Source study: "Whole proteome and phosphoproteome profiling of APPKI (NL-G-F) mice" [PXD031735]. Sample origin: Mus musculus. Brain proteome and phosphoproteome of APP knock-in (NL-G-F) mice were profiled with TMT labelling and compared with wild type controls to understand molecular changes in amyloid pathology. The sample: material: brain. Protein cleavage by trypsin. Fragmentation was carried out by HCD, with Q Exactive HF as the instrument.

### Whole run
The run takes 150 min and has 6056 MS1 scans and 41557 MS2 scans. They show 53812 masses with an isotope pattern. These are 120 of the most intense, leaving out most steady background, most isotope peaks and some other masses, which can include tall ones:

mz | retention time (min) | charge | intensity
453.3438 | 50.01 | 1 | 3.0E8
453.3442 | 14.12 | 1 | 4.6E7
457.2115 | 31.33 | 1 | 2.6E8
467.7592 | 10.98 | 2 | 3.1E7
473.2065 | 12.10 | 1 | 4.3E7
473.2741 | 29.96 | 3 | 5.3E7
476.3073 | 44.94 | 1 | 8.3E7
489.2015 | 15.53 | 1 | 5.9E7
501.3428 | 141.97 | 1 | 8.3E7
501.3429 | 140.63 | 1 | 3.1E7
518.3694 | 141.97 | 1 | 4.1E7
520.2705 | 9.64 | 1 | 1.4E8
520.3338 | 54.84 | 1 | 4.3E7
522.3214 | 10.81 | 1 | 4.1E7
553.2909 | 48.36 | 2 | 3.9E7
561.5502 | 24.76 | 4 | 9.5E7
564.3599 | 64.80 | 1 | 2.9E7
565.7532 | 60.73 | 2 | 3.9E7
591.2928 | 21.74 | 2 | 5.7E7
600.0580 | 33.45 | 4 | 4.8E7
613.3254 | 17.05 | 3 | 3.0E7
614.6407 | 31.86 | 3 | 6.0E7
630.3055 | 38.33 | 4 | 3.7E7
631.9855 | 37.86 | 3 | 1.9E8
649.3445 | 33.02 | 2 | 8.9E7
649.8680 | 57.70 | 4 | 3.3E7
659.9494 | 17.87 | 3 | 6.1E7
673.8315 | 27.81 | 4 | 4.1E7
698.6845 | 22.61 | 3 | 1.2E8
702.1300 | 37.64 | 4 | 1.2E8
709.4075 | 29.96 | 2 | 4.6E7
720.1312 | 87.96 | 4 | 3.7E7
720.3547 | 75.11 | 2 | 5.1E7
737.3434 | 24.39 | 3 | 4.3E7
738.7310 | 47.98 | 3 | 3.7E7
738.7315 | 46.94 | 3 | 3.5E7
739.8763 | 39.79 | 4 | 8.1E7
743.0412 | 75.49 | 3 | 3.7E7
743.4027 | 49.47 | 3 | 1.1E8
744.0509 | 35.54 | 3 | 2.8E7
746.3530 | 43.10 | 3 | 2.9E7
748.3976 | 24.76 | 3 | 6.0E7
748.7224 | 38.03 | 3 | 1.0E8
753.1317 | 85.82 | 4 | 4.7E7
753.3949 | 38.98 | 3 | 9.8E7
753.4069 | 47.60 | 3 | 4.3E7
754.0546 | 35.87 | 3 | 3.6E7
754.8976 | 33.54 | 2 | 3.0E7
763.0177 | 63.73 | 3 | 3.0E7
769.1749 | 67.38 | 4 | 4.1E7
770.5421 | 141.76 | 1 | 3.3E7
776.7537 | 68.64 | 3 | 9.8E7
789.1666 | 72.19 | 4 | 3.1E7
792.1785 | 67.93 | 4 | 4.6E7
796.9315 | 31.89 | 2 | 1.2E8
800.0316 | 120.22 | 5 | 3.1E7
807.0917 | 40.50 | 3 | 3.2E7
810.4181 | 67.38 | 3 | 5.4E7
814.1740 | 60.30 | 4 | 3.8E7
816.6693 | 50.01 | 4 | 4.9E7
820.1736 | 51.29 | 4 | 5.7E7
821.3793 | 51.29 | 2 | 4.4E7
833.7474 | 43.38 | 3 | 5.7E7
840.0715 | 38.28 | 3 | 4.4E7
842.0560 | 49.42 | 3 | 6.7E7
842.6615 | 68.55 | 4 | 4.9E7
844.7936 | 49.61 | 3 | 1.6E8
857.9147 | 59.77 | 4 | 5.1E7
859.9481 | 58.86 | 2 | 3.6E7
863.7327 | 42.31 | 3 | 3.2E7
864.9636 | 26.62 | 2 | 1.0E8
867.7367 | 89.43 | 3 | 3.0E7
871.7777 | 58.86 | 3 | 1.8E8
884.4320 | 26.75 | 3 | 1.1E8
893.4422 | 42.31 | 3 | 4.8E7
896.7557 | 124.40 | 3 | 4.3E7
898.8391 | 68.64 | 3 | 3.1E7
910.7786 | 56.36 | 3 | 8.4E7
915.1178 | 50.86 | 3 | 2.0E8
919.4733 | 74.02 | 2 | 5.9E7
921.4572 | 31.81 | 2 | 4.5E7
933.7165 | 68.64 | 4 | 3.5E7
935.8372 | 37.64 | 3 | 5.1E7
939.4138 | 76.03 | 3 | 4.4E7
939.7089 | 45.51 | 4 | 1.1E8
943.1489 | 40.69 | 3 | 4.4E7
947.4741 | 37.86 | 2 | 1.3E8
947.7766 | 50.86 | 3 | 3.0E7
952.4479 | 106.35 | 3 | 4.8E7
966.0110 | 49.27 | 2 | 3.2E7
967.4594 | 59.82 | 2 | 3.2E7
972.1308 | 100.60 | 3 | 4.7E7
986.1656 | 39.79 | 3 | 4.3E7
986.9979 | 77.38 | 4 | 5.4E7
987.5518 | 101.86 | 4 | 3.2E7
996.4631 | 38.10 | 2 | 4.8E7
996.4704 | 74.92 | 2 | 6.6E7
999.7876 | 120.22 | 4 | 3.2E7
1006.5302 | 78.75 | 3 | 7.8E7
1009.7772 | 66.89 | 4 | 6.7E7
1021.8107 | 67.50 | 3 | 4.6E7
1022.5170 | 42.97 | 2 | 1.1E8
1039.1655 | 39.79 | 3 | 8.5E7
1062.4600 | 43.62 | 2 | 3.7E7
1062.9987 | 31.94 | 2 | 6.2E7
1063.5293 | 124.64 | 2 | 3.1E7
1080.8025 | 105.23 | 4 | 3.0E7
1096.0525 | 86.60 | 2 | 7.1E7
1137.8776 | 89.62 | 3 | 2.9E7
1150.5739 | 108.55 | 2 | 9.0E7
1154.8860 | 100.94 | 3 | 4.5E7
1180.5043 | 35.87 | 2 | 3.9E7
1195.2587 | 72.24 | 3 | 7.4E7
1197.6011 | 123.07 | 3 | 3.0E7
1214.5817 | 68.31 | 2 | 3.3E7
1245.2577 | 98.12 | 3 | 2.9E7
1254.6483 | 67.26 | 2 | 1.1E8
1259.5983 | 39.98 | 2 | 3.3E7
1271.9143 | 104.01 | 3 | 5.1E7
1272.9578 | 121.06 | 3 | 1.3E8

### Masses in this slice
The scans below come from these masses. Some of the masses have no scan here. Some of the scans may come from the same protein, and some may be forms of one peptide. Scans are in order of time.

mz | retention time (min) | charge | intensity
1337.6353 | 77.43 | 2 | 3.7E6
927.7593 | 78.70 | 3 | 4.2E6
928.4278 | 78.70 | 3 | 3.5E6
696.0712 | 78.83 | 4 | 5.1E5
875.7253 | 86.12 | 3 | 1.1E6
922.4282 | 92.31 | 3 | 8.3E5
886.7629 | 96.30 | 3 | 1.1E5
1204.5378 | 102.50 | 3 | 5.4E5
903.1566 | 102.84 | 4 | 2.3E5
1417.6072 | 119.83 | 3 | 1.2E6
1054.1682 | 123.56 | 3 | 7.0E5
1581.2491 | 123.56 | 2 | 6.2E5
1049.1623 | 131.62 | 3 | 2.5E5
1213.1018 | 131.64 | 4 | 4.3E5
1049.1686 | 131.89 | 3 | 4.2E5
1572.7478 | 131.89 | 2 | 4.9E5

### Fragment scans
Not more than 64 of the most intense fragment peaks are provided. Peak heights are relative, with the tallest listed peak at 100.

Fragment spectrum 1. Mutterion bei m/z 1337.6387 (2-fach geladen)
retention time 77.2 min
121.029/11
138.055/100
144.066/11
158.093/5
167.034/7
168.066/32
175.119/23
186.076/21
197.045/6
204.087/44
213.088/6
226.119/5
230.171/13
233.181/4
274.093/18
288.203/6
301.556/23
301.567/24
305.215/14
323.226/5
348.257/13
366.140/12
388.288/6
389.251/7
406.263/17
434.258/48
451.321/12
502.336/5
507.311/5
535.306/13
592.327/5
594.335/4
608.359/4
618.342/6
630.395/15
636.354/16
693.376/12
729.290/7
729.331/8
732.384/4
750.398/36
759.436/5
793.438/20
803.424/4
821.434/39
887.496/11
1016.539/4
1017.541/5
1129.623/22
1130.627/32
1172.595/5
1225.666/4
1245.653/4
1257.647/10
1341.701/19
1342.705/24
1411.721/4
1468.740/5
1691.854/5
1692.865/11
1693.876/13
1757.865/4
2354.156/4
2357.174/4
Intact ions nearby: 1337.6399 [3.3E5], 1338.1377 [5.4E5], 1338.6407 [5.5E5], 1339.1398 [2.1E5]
Peak assignments:
- 158.09: y1-NH3
- 175.12: y1
- 226.12: int(GAP)
- 288.20: y2
- 305.22: cleaved tag
- 389.25: y3
- 406.26: a1
- 434.26: b1
- 502.34: y4
- 507.31: a2
- 535.31: b2
- 608.36: a3
- 618.34: b3-H2O
- 630.40: y5
- 636.35: b3
- 693.38: b4
- 732.38: b5-H2O
- 750.40: b5
- 759.44: y6
- 793.44: a6
- 803.42: b6-H2O
- 821.43: b6
- 887.50: y7
- 1016.54: y8
- 1017.54: y8 iso1
- 1129.62: y9
- 1341.70: y11
- 1342.71: y11 iso1
Shortlist: {"(tmtpro)-ETTGGAPTM(ox)S(ph)PDLEQEQLTIR": "65%", "(tmtpro)-ETTGGAPT(ph)M(ox)SPDLEQEQLTIR": "35%"}
Source protein: Reticulon-3 (Rtn3, Q9ES97)

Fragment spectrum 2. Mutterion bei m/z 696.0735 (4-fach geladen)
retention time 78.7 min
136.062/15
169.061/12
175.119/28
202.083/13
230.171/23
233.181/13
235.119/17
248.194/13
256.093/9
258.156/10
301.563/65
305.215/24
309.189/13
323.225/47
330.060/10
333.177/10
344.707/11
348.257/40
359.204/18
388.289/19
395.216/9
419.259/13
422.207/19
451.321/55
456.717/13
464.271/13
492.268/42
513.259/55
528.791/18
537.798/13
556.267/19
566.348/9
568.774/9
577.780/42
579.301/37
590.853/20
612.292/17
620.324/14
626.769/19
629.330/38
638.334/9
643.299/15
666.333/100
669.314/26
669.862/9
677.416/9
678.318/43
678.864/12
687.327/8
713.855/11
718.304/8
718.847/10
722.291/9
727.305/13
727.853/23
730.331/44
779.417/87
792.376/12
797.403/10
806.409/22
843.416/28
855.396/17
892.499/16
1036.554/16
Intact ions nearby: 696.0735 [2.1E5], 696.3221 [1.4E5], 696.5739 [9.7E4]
Peak assignments:
- 175.12: y1
- 258.16: y2-CH4SO
- 305.22: cleaved tag
- 309.19: b3-H3PO4²⁺
- 344.71: b4-H3PO4²⁺
- 395.22: y3-CH4SO
- 422.21: b5²⁺
- 456.72: b6-H3PO4²⁺
- 492.27: y4-CH4SO
- 513.26: b7-H3PO4²⁺
- 556.27: y4
- 577.78: b8-H3PO4²⁺
- 579.30: y5-CH4SO
- 626.77: b8²⁺
- 643.30: y5
- 666.33: y6-CH4SO
- 678.32: b10-H3PO4²⁺
- 718.30: b10-H2O²⁺
- 727.31: b10²⁺
- 727.85: b11-H3PO4²⁺
- 730.33: y6
- 779.42: y7-CH4SO
- 792.38: b12-H3PO4²⁺
- 892.50: y8-CH4SO
- 1036.55: y10-CH4SO
Shortlist: {"(tmtpro)-RSS(ph)AGS(ph)LESNVEGSIISSPHM(ox)R": "50%", "(tmtpro)-RS(ph)SAGS(ph)LESNVEGSIISSPHM(ox)R": "45%"}
Source protein: IQ motif and Sec7 domain 1 (Iqsec1, E9PUA3)

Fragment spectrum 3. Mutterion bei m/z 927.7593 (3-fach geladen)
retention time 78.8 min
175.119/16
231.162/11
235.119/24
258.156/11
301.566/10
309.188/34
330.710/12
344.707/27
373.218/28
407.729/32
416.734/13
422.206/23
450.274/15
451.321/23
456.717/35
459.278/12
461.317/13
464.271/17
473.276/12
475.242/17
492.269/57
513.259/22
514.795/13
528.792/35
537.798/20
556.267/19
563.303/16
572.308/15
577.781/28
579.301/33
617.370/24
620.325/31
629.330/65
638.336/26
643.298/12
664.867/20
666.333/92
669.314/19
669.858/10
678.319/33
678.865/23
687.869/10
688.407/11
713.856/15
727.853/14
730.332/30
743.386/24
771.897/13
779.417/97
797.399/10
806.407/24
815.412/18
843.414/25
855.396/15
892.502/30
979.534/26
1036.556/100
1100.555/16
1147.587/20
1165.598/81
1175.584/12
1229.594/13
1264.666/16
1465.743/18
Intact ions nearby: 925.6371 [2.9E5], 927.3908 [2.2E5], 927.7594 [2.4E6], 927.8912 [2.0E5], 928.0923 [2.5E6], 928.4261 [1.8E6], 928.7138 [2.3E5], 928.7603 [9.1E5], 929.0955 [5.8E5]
Peak assignments:
- 175.12: y1
- 231.16: b1²⁺
- 258.16: y2-CH4SO
- 309.19: b3-H3PO4²⁺
- 344.71: b4-H3PO4²⁺
- 373.22: b5-H3PO4²⁺
- 422.21: b5²⁺
- 456.72: b6-H3PO4²⁺
- 461.32: b1
- 492.27: y4-CH4SO
- 513.26: b7-H3PO4²⁺
- 556.27: y4
- 577.78: b8-H3PO4²⁺
- 579.30: y5-CH4SO
- 617.37: b3-H3PO4
- 643.30: y5
- 666.33: y6-CH4SO
- 678.32: b10-H3PO4²⁺
- 688.41: b4-H3PO4
- 727.85: b11-H3PO4²⁺
- 730.33: y6
- 779.42: y7-CH4SO
- 892.50: y8-CH4SO
- 979.53: y9-CH4SO
- 1036.56: y10-CH4SO
- 1100.56: y10
- 1165.60: y11-CH4SO
- 1229.59: y11
- 1264.67: y12-CH4SO
- 1465.74: y14-CH4SO
Shortlist: {"(tmtpro)-RSS(ph)AGS(ph)LESNVEGSIISSPHM(ox)R": "70%", "(tmtpro)-RS(ph)SAGS(ph)LESNVEGSIISSPHM(ox)R": "20%", "(tmtpro)-RSS(ph)AGSLES(ph)NVEGSIISSPHM(ox)R": "5%"}
Source protein: IQ motif and Sec7 domain 1 (Iqsec1, E9PUA3)

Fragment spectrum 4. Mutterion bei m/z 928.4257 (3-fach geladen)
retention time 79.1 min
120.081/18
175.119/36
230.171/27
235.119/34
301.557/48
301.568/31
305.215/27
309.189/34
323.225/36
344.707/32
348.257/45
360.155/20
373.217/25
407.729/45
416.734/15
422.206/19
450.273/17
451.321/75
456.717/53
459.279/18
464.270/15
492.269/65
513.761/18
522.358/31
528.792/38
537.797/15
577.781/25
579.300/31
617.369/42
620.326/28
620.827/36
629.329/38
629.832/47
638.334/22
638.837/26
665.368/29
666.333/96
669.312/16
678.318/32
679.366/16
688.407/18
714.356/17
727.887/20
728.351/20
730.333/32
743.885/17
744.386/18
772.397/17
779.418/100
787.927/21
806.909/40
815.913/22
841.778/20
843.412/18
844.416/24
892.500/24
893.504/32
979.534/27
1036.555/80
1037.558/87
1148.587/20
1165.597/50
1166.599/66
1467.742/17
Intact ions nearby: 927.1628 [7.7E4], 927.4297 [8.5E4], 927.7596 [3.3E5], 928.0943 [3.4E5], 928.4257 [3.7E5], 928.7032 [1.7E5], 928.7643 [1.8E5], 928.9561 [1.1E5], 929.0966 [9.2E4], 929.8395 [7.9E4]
Peak assignments:
- 175.12: y1
- 305.22: cleaved tag
- 309.19: b3-H3PO4²⁺
- 344.71: b4-H3PO4²⁺
- 373.22: b5-H3PO4²⁺
- 422.21: b5²⁺
- 456.72: b6-H3PO4²⁺
- 492.27: y4-CH4SO
- 513.76: y9-NH3²⁺
- 577.78: b8-H3PO4²⁺
- 579.30: y5-CH4SO
- 617.37: b3-H3PO4
- 666.33: y6-CH4SO
- 678.32: b10-H3PO4²⁺
- 688.41: b4-H3PO4
- 730.33: y6
- 779.42: y7-CH4SO
- 843.41: b5
- 844.42: b5 iso1
- 892.50: y8-CH4SO
- 893.50: y8-CH4SO iso1
- 979.53: y9-CH4SO
- 1036.56: y10-CH4SO
- 1037.56: y10-CH4SO iso1
- 1165.60: y11-CH4SO
- 1166.60: y11-CH4SO iso1
Shortlist: {"(tmtpro)-RSS(ph)AGS(ph)LESNVEGSIISSPHM(ox)R as its M+2 isotope": "30%", "(tmtpro)-RSS(ph)AGSLESNVEGS(ph)IISSPHM(ox)R as its M+2 isotope": "20%", "(tmtpro)-RS(ph)SAGS(ph)LESNVEGSIISSPHM(ox)R as its M+2 isotope": "10%", "(tmtpro)-RSS(ph)AGSLES(ph)NVEGSIISSPHM(ox)R as its M+2 isotope": "10%", "something else": "30%"}
Source protein: IQ motif and Sec7 domain 1 (Iqsec1, E9PUA3), if the peptide is right

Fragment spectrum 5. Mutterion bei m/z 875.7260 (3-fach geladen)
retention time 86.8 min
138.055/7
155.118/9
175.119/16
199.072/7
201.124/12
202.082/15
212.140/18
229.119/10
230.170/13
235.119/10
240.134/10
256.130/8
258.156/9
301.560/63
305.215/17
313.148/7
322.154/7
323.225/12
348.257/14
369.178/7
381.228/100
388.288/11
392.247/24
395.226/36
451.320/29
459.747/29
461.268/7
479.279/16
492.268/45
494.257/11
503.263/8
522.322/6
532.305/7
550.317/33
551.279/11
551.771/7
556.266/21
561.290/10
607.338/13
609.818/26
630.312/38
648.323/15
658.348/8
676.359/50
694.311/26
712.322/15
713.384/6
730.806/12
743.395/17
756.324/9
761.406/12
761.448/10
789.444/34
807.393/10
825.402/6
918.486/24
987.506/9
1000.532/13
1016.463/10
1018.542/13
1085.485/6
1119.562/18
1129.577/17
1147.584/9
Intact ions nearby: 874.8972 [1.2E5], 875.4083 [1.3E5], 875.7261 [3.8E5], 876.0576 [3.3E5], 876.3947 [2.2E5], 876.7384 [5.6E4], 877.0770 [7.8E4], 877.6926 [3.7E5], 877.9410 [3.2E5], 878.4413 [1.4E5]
Peak assignments:
- 175.12: y1
- 258.16: y2-CH4SO
- 305.22: cleaved tag
- 313.15: y5-H3PO4²⁺
- 322.15: y2
- 392.25: b1
- 461.27: b2-H2O
- 479.28: b2
- 492.27: y4-CH4SO
- 522.32: a3
- 532.31: b3-H2O
- 550.32: b3
- 556.27: y4
- 607.34: b4
- 676.36: b5-H3PO4
- 712.32: y6-H3PO4
- 756.32: b5-H2O
- 789.44: b6-H3PO4
- 825.40: y7-H3PO4
- 918.49: b7-H3PO4
- 1016.46: b7
- 1085.49: b8-H2O
- 1119.56: b9-H3PO4
Shortlist: {"(tmtpro)-SSAGS(ph)LESNVEGSIISS(ph)PHM(ox)R": "95%"}
Source protein: IQ motif and Sec7 domain 1 (Iqsec1, E9PUA3)

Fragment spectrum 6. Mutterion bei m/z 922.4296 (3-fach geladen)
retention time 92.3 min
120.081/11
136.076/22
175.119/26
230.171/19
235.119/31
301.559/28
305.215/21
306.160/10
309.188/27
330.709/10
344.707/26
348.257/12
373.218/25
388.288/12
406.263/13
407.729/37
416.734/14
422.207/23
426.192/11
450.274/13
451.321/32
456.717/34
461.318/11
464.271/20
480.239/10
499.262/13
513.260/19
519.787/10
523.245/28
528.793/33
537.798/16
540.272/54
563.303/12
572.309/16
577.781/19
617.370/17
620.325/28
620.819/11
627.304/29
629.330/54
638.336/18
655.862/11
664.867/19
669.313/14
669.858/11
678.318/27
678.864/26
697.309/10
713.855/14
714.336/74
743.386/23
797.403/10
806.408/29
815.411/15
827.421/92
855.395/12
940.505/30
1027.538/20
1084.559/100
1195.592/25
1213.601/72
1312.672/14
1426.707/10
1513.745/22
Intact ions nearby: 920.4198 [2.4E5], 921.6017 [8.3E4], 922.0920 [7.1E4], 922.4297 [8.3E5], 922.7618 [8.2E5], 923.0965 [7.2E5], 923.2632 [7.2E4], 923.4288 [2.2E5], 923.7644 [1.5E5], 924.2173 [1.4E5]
Peak assignments:
- 175.12: y1
- 235.12: int(PH)
- 305.22: cleaved tag
- 306.16: y2
- 309.19: b3-H3PO4²⁺
- 344.71: b4-H3PO4²⁺
- 373.22: b5-H3PO4²⁺
- 422.21: b5²⁺
- 426.19: y3-NH3
- 456.72: b6-H3PO4²⁺
- 461.32: b1
- 513.26: b7-H3PO4²⁺
- 523.25: y4-NH3
- 540.27: y4
- 577.78: b8-H3PO4²⁺
- 617.37: b3-H3PO4
- 627.30: y5
- 678.32: b10-H3PO4²⁺
- 697.31: y6-NH3
- 713.86: y13²⁺
- 714.34: y6
- 827.42: y7
- 940.51: y8
- 1027.54: y9
- 1084.56: y10
- 1195.59: y11-H2O
- 1213.60: y11
- 1312.67: y12
- 1426.71: y13
- 1513.75: y14
Shortlist: {"(tmtpro)-RSS(ph)AGS(ph)LESNVEGSIISSPHMR": "75%", "(tmtpro)-RS(ph)SAGS(ph)LESNVEGSIISSPHMR": "25%"}
Source protein: IQ motif and Sec7 domain 1 (Iqsec1, E9PUA3)

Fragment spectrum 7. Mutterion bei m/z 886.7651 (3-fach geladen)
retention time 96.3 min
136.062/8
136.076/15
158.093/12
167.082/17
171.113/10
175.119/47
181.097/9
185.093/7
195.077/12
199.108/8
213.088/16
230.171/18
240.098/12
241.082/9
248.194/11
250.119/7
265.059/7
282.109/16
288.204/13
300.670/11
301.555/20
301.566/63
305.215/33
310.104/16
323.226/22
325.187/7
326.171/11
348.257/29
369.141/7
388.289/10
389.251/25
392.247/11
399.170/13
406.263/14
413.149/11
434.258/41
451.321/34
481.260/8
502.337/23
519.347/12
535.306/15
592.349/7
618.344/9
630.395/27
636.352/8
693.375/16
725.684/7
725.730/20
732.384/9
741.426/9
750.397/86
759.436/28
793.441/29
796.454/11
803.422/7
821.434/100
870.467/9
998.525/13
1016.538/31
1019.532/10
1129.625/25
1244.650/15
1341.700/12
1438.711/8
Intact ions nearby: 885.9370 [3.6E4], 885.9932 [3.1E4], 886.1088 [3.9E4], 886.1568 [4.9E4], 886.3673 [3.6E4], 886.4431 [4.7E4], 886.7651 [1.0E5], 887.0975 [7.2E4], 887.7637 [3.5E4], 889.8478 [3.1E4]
Peak assignments:
- 158.09: y1-NH3
- 171.11: int(PT-CO)
- 175.12: y1
- 181.10: int(PT-H2O)
- 185.09: int(PD-CO)
- 199.11: int(PT)
- 213.09: int(PD)
- 265.06: int(S(ph)P)
- 288.20: y2
- 305.22: cleaved tag
- 326.17: int(PDL)
- 389.25: y3
- 406.26: a1
- 434.26: b1
- 502.34: y4
- 535.31: b2
- 618.34: b3-H2O
- 630.40: y5
- 636.35: b3
- 693.38: b4
- 732.38: b5-H2O
- 741.43: y6-H2O
- 750.40: b5
- 759.44: y6
- 793.44: a6
- 803.42: b6-H2O
- 821.43: b6
- 870.47: y7-NH3
- 998.53: y8-H2O
- 1016.54: y8
- 1019.53: b8
- 1129.63: y9
- 1244.65: y10
- 1341.70: y11
Shortlist: {"(tmtpro)-ETTGGAPTMS(ph)PDLEQEQLTIR": "95%"}
Source protein: Reticulon-3 (Rtn3, Q9ES97)

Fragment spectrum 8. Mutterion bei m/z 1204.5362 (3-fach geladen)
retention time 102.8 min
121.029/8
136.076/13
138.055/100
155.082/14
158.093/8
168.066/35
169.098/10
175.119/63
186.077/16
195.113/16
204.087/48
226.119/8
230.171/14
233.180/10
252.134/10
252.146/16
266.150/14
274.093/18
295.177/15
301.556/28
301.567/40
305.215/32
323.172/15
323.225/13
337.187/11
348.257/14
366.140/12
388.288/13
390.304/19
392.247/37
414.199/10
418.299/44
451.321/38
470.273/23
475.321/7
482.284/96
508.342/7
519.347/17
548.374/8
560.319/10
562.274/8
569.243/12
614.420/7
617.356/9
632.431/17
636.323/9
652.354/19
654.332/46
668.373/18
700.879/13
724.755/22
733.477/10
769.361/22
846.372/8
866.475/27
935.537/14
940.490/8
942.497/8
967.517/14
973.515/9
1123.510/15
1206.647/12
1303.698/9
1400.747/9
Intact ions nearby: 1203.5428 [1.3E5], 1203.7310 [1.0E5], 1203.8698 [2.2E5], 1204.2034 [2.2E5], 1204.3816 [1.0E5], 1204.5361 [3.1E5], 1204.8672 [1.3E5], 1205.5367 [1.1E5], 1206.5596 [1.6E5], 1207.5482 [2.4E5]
Peak assignments:
- 158.09: y1-NH3
- 175.12: y1
- 305.22: cleaved tag
- 390.30: a1
- 418.30: b1
- 482.28: y4
- 519.35: b2
- 614.42: b3-H2O
- 632.43: b3
- 636.32: y6-H2O
- 654.33: y6
- 733.48: b4
- 769.36: y7
- 935.54: b6
- 1123.51: y11-H3PO4
Shortlist: {"(tmtpro)-LTLTSDES(ph)TLIEDGNGRSDGS(ph)LDDGDGIHR as its M+2 isotope": "55%", "(tmtpro)-LTLTSDEST(ph)LIEDGNGRSDGS(ph)LDDGDGIHR as its M+2 isotope": "15%", "(tmtpro)-LTLTSDESTLIEDGNGRS(ph)DGS(ph)LDDGDGIHR as its M+2 isotope": "5%", "(tmtpro)-LTLTS(ph)DESTLIEDGNGRSDGS(ph)LDDGDGIHR as its M+2 isotope": "5%", "something else": "20%"}
Source protein: Serine incorporator 1 (Serinc1, Q9QZI8)

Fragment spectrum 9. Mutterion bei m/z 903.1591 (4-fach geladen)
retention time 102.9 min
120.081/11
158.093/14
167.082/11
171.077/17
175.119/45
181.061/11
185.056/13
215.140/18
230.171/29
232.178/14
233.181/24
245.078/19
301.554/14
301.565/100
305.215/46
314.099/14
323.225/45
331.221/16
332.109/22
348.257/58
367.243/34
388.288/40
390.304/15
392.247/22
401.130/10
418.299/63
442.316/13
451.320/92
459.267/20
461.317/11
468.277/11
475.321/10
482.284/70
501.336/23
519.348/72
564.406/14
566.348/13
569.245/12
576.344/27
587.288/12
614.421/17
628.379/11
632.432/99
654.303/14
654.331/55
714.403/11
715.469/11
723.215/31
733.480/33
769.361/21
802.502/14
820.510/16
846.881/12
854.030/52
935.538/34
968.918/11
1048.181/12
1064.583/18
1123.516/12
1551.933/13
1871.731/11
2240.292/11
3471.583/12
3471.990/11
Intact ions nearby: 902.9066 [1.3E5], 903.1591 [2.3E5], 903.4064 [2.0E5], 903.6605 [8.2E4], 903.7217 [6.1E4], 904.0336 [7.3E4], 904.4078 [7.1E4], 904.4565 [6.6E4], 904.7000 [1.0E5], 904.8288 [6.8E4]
Peak assignments:
- 158.09: y1-NH3
- 175.12: y1
- 305.22: cleaved tag
- 314.10: int(SDE-H2O)
- 332.11: int(SDE)
- 390.30: a1
- 418.30: b1
- 482.28: y4
- 501.34: b2-H2O
- 519.35: b2
- 614.42: b3-H2O
- 632.43: b3
- 654.33: y6
- 715.47: b4-H2O
- 733.48: b4
- 769.36: y7
- 802.50: b5-H2O
- 820.51: b5
- 935.54: b6
- 1064.58: b7
- 1123.52: y11-H3PO4
Shortlist: {"(tmtpro)-LTLTSDES(ph)TLIEDGNGRSDGS(ph)LDDGDGIHR": "30%", "(tmtpro)-LTLTSDESTLIEDGNGRS(ph)DGS(ph)LDDGDGIHR": "20%", "(tmtpro)-LTLTSDEST(ph)LIEDGNGRSDGS(ph)LDDGDGIHR": "15%", "(tmtpro)-LTLTSDES(ph)TLIEDGNGRS(ph)DGSLDDGDGIHR": "10%", "something else": "25%"}
Source protein: Serine incorporator 1 (Serinc1, Q9QZI8), if the peptide is right

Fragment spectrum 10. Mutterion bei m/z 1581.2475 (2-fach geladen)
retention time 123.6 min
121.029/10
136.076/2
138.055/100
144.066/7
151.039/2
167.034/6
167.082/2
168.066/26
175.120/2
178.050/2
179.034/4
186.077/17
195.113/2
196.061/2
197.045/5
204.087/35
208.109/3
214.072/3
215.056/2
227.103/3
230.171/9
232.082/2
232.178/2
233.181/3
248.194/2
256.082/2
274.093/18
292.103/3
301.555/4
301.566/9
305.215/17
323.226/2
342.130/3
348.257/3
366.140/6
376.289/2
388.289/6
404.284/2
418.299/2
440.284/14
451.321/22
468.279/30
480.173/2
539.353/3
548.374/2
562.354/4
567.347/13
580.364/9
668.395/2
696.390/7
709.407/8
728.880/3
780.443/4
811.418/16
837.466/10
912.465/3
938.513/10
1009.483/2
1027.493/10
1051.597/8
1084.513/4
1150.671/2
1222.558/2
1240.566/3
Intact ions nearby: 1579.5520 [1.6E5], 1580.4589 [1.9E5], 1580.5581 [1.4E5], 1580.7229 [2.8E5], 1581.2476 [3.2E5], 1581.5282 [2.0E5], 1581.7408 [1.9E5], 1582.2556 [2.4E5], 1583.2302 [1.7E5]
Peak assignments:
- 136.08: imm Y
- 305.22: cleaved tag
- 342.13: int(PED)
- 440.28: a1
- 451.32: y1
- 468.28: b1
- 539.35: a2
- 562.35: y2-H2O
- 567.35: b2
- 580.36: y2
- 668.40: a3
- 696.39: b3
- 709.41: y3
- 780.44: y4
- 811.42: b4
- 837.47: y5
- 912.47: b5
- 938.51: y6
- 1009.48: b6-H2O
- 1027.49: b6
- 1051.60: y7
- 1084.51: b7
- 1150.67: y8
- 1240.57: b9-H3PO4
Shortlist: {"(tmtpro)-YVEDTDGSS(ph)PEDLM(ox)AVLTGAEEK(tmtpro) as its M+1 isotope": "75%", "(tmtpro)-YVEDTDGS(ph)SPEDLM(ox)AVLTGAEEK(tmtpro) as its M+1 isotope": "25%"}
Source protein: Reticulon-3 (Rtn3, Q9ES97)

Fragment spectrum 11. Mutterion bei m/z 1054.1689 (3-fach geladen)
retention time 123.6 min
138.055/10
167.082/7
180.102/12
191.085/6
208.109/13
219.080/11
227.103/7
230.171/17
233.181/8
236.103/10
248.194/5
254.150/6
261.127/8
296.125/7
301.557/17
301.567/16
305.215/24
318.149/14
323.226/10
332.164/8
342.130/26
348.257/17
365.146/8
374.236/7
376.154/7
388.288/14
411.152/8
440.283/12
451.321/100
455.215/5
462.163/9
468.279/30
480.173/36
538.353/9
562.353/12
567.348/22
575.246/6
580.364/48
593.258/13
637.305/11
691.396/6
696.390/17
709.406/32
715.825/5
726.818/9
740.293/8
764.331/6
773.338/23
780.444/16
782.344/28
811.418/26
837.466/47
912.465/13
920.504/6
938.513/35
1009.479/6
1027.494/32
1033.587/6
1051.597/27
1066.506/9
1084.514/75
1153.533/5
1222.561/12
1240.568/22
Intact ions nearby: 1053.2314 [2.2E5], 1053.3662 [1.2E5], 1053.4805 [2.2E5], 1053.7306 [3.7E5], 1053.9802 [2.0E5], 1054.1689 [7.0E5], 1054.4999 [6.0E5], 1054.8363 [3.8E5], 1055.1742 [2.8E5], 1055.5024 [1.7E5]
Peak assignments:
- 191.09: int(M(ox)A-CO)
- 219.08: int(M(ox)A)
- 227.10: int(PE)
- 261.13: int(LM(ox))
- 305.22: cleaved tag
- 318.15: int(M(ox)AV)
- 332.16: int(LM(ox)A)
- 342.13: int(PED)
- 376.15: int(DLM(ox))
- 440.28: a1
- 451.32: y1
- 455.22: int(PEDL)
- 468.28: b1
- 562.35: y2-H2O
- 567.35: b2
- 580.36: y2
- 691.40: y3-H2O
- 696.39: b3
- 709.41: y3
- 780.44: y4
- 811.42: b4
- 837.47: y5
- 912.47: b5
- 920.50: y6-H2O
- 938.51: y6
- 1009.48: b6-H2O
- 1027.49: b6
- 1033.59: y7-H2O
- 1051.60: y7
- 1066.51: b7-H2O
- 1084.51: b7
- 1153.53: b8-H2O
- 1240.57: b9-H3PO4
Shortlist: {"(tmtpro)-YVEDTDGSS(ph)PEDLM(ox)AVLTGAEEK(tmtpro)": "85%", "(tmtpro)-YVEDTDGS(ph)SPEDLM(ox)AVLTGAEEK(tmtpro)": "15%"}
Source protein: Reticulon-3 (Rtn3, Q9ES97)

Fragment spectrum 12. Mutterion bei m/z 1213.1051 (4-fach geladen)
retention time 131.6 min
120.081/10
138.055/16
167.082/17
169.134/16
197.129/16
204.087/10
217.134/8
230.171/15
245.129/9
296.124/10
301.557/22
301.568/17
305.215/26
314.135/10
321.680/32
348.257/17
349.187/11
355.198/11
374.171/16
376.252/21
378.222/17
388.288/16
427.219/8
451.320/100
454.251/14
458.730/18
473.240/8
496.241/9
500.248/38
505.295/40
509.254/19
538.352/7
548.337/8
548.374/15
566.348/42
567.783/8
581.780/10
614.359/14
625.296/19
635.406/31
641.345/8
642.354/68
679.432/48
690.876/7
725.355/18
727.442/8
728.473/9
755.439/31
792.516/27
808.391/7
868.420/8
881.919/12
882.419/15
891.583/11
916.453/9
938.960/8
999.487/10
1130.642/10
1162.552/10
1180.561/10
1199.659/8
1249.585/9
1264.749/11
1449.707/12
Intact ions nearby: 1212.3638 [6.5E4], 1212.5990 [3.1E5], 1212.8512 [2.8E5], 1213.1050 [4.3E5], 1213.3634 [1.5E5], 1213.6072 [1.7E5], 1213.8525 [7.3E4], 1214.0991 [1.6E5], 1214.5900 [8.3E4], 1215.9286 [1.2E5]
Peak assignments:
- 120.08: imm F
- 169.13: int(PV-CO)
- 197.13: int(PV)
- 217.13: int(PF-CO)
- 245.13: int(PF)
- 296.12: int(PSE-H2O)
- 305.22: cleaved tag
- 314.14: int(PSE)
- 321.68: b3²⁺
- 348.26: a1
- 355.20: int(PVAS)
- 374.17: int(PFE)
- 376.25: b1
- 378.22: b4²⁺
- 427.22: int(PSEL)
- 451.32: y1
- 458.73: b5²⁺
- 473.24: int(PFEV)
- 500.25: b6-H2O²⁺
- 505.30: b2
- 509.25: b6²⁺
- 548.34: y2-H2O
- 566.35: y2
- 581.78: b7-H2O²⁺
- 614.36: a3
- 625.30: b8-H3PO4²⁺
- 642.35: b3
- 679.43: y3
- 725.36: b10-H3PO4²⁺
- 727.44: a4
- 755.44: b4
- 792.52: y4
- 881.92: b13-H3PO4²⁺
- 882.42: b13-H3PO4²⁺ iso1
- 891.58: y5
- 916.45: b5
- 999.49: b6-H2O
- 1162.55: b7-H2O
- 1180.56: b7
- 1249.59: b8-H3PO4
- 1264.75: y8
- 1449.71: b10-H3PO4
Shortlist: {"[+304.2071]-AEHIC[+58.0055]TYS[+79.9663]LSPSELPVASVEK[+304.2071]DS[+79.9663]PESPFEVIIDK[+304.2071] as its M+2 isotope": "25%", "[+304.2071]-AEHIC[+58.0055]TYS[+79.9663]LSPSELPVASVEK[+304.2071]DSPES[+79.9663]PFEVIIDK[+304.2071] as its M+2 isotope": "20%", "[+304.2071]-AEHIC[+58.0055]T[+79.9663]YSLSPSELPVASVEK[+304.2071]DS[+79.9663]PESPFEVIIDK[+304.2071] as its M+2 isotope": "10%", "[+304.2071]-AEHIC[+58.0055]T[+79.9663]YSLSPSELPVASVEK[+304.2071]DSPES[+79.9663]PFEVIIDK[+304.2071] as its M+2 isotope": "10%", "something else": "35%"}
Source protein: Reticulon-3 (Rtn3, Q9ES97), if the peptide is right

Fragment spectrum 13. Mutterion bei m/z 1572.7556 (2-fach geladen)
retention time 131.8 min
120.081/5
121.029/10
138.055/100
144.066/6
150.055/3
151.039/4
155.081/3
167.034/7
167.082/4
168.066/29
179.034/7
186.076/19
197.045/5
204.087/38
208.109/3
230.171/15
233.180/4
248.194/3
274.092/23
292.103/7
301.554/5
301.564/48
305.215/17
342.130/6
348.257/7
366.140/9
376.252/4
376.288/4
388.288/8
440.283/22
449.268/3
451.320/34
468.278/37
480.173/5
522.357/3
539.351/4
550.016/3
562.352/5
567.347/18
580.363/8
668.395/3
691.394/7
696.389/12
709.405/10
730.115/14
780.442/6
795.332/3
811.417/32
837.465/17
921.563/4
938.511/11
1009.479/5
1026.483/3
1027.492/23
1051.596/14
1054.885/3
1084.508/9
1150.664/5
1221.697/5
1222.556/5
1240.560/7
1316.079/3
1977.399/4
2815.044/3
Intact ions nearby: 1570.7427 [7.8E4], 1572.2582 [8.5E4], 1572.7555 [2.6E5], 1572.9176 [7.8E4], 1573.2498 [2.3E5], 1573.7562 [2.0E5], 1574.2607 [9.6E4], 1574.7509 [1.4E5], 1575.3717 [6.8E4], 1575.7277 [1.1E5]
Against scan 11, the neutral mass is about 15.99 Da lighter. Recurring here: scan 11's b7, y1, y2, y3, y4, y5, y6 and y7.
Peak assignments:
- 305.22: cleaved tag
- 342.13: int(PED)
- 440.28: a1
- 451.32: y1
- 468.28: b1
- 539.35: a2
- 562.35: y2-H2O
- 567.35: b2
- 580.36: y2
- 668.40: a3
- 691.39: y3-H2O
- 696.39: b3
- 709.41: y3
- 780.44: y4
- 811.42: b4
- 837.47: y5
- 938.51: y6
- 1009.48: b6-H2O
- 1027.49: b6
- 1051.60: y7
- 1084.51: b7
- 1150.66: y8
- 1221.70: y9
- 1240.56: b9-H3PO4
Shortlist: {"(tmtpro)-YVEDTDGSS(ph)PEDLMAVLTGAEEK(tmtpro)": "70%", "(tmtpro)-YVEDTDGS(ph)SPEDLMAVLTGAEEK(tmtpro)": "25%"}
Source protein: Reticulon-3 (Rtn3, Q9ES97)

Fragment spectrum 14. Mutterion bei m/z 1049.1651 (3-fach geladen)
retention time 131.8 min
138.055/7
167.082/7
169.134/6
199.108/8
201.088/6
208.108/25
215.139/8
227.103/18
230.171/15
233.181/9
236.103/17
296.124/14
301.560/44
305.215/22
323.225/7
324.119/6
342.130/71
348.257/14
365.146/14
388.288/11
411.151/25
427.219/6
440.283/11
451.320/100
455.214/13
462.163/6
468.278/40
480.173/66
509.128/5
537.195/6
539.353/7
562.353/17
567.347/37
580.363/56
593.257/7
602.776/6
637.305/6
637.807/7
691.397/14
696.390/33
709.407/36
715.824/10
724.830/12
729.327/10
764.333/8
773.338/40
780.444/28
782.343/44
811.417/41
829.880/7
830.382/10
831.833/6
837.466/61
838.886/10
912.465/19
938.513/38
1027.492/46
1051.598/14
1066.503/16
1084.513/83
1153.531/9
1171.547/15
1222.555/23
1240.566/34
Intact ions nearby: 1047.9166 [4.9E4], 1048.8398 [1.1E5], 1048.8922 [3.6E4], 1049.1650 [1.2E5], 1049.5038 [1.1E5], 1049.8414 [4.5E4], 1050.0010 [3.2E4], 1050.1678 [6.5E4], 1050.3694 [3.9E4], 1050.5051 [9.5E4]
Peak assignments:
- 199.11: int(PE-CO)
- 201.09: int(AE)
- 215.14: int(LT)
- 227.10: int(PE)
- 305.22: cleaved tag
- 324.12: int(PED-H2O)
- 342.13: int(PED)
- 440.28: a1
- 451.32: y1
- 455.21: int(PEDL)
- 468.28: b1
- 509.13: int(S(ph)PED)
- 539.35: a2
- 562.35: y2-H2O
- 567.35: b2
- 580.36: y2
- 691.40: y3-H2O
- 696.39: b3
- 709.41: y3
- 780.44: y4
- 811.42: b4
- 837.47: y5
- 912.47: b5
- 938.51: y6
- 1027.49: b6
- 1051.60: y7
- 1066.50: b7-H2O
- 1084.51: b7
- 1153.53: b8-H2O
- 1171.55: b8
- 1240.57: b9-H3PO4
Shortlist: {"(tmtpro)-YVEDTDGSS(ph)PEDLMAVLTGAEEK(tmtpro) as its M+1 isotope": "98%"}
Source protein: Reticulon-3 (Rtn3, Q9ES97)

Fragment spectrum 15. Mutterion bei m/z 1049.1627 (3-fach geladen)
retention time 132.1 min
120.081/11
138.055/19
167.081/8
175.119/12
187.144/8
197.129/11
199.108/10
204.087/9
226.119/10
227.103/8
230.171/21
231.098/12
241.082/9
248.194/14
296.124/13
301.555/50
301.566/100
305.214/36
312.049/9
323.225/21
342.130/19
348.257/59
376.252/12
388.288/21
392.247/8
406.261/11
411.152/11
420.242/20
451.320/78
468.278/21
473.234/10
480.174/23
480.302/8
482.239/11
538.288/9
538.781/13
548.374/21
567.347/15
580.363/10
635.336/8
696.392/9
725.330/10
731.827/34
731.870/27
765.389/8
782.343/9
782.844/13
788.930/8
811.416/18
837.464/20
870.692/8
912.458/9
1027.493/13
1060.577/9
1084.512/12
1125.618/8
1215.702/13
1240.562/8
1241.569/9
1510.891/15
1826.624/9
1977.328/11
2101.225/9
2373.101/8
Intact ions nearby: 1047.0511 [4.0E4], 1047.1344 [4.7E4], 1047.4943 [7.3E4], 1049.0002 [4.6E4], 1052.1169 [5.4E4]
Peak assignments:
- 305.21: cleaved tag
- 451.32: y1
- 468.28: b1
- 567.35: b2
- 580.36: y2
- 696.39: b3
- 811.42: b4
- 837.46: y5
- 912.46: b5
- 1027.49: b6
- 1084.51: b7
- 1240.56: b9-H3PO4
- 1241.57: b9-H3PO4 iso1
Shortlist: {"(tmtpro)-YVEDTDGSS(ph)PEDLMAVLTGAEEK(tmtpro) as its M+1 isotope": "60%", "(tmtpro)-YVEDTDGSSPEDLMAVLT(ph)GAEEK(tmtpro) as its M+1 isotope": "20%", "(tmtpro)-YVEDTDGS(ph)SPEDLMAVLTGAEEK(tmtpro) as its M+1 isotope": "15%"}
Source protein: Reticulon-3 (Rtn3, Q9ES97)

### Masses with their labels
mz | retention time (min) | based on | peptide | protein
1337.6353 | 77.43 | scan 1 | (tmtpro)-ETTGGAPTM(ox)S(ph)PDLEQEQLTIR (site uncertain) | Rtn3
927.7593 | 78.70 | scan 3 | (tmtpro)-RSS(ph)AGS(ph)LESNVEGSIISSPHM(ox)R (site uncertain) | Iqsec1
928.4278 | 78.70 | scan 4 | (tmtpro)-RSS(ph)AGS(ph)LESNVEGSIISSPHM(ox)R as its M+2 isotope (only a guess) | Iqsec1, if the peptide is right
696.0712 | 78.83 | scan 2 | (tmtpro)-RSS(ph)AGS(ph)LESNVEGSIISSPHM(ox)R (site uncertain) | Iqsec1
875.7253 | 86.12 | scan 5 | (tmtpro)-SSAGS(ph)LESNVEGSIISS(ph)PHM(ox)R | Iqsec1
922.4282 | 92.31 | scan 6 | (tmtpro)-RSS(ph)AGS(ph)LESNVEGSIISSPHMR (site uncertain) | Iqsec1
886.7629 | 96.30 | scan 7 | (tmtpro)-ETTGGAPTMS(ph)PDLEQEQLTIR | Rtn3
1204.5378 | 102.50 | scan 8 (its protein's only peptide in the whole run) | (tmtpro)-LTLTSDES(ph)TLIEDGNGRSDGS(ph)LDDGDGIHR as its M+2 isotope (site uncertain) | Serinc1 (rests on one peptide)
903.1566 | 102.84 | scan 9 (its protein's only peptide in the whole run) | (tmtpro)-LTLTSDES(ph)TLIEDGNGRSDGS(ph)LDDGDGIHR (only a guess) | Serinc1, if the peptide is right (rests on one peptide)
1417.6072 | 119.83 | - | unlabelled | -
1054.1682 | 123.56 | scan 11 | (tmtpro)-YVEDTDGSS(ph)PEDLM(ox)AVLTGAEEK(tmtpro) (site uncertain) | Rtn3
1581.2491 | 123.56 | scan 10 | (tmtpro)-YVEDTDGSS(ph)PEDLM(ox)AVLTGAEEK(tmtpro) as its M+1 isotope (site uncertain) | Rtn3
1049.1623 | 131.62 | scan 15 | (tmtpro)-YVEDTDGSS(ph)PEDLMAVLTGAEEK(tmtpro) as its M+1 isotope (site uncertain) | Rtn3
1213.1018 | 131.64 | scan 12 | [+304.2071]-AEHIC[+58.0055]TYS[+79.9663]LSPSELPVASVEK[+304.2071]DS[+79.9663]PESPFEVIIDK[+304.2071] as its M+2 isotope (only a guess) | Rtn3, if the peptide is right
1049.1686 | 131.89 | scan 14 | (tmtpro)-YVEDTDGSS(ph)PEDLMAVLTGAEEK(tmtpro) as its M+1 isotope | Rtn3
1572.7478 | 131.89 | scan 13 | (tmtpro)-YVEDTDGSS(ph)PEDLMAVLTGAEEK(tmtpro) (site uncertain) | Rtn3

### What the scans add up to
- Scans 1, 7, 10, 11, 13, 14 and 15: 2 peptides of Reticulon-3 (Rtn3, Q9ES97). These scans cover residues 589-611 and 664-684 of its 964 residues. Scan 12 may belong here too.
- Scans 2, 3, 5 and 6: 2 peptides of IQ motif and Sec7 domain 1 (Iqsec1, E9PUA3). These scans cover residues 922-943 of its 1099 residues. Scan 4 may belong here too.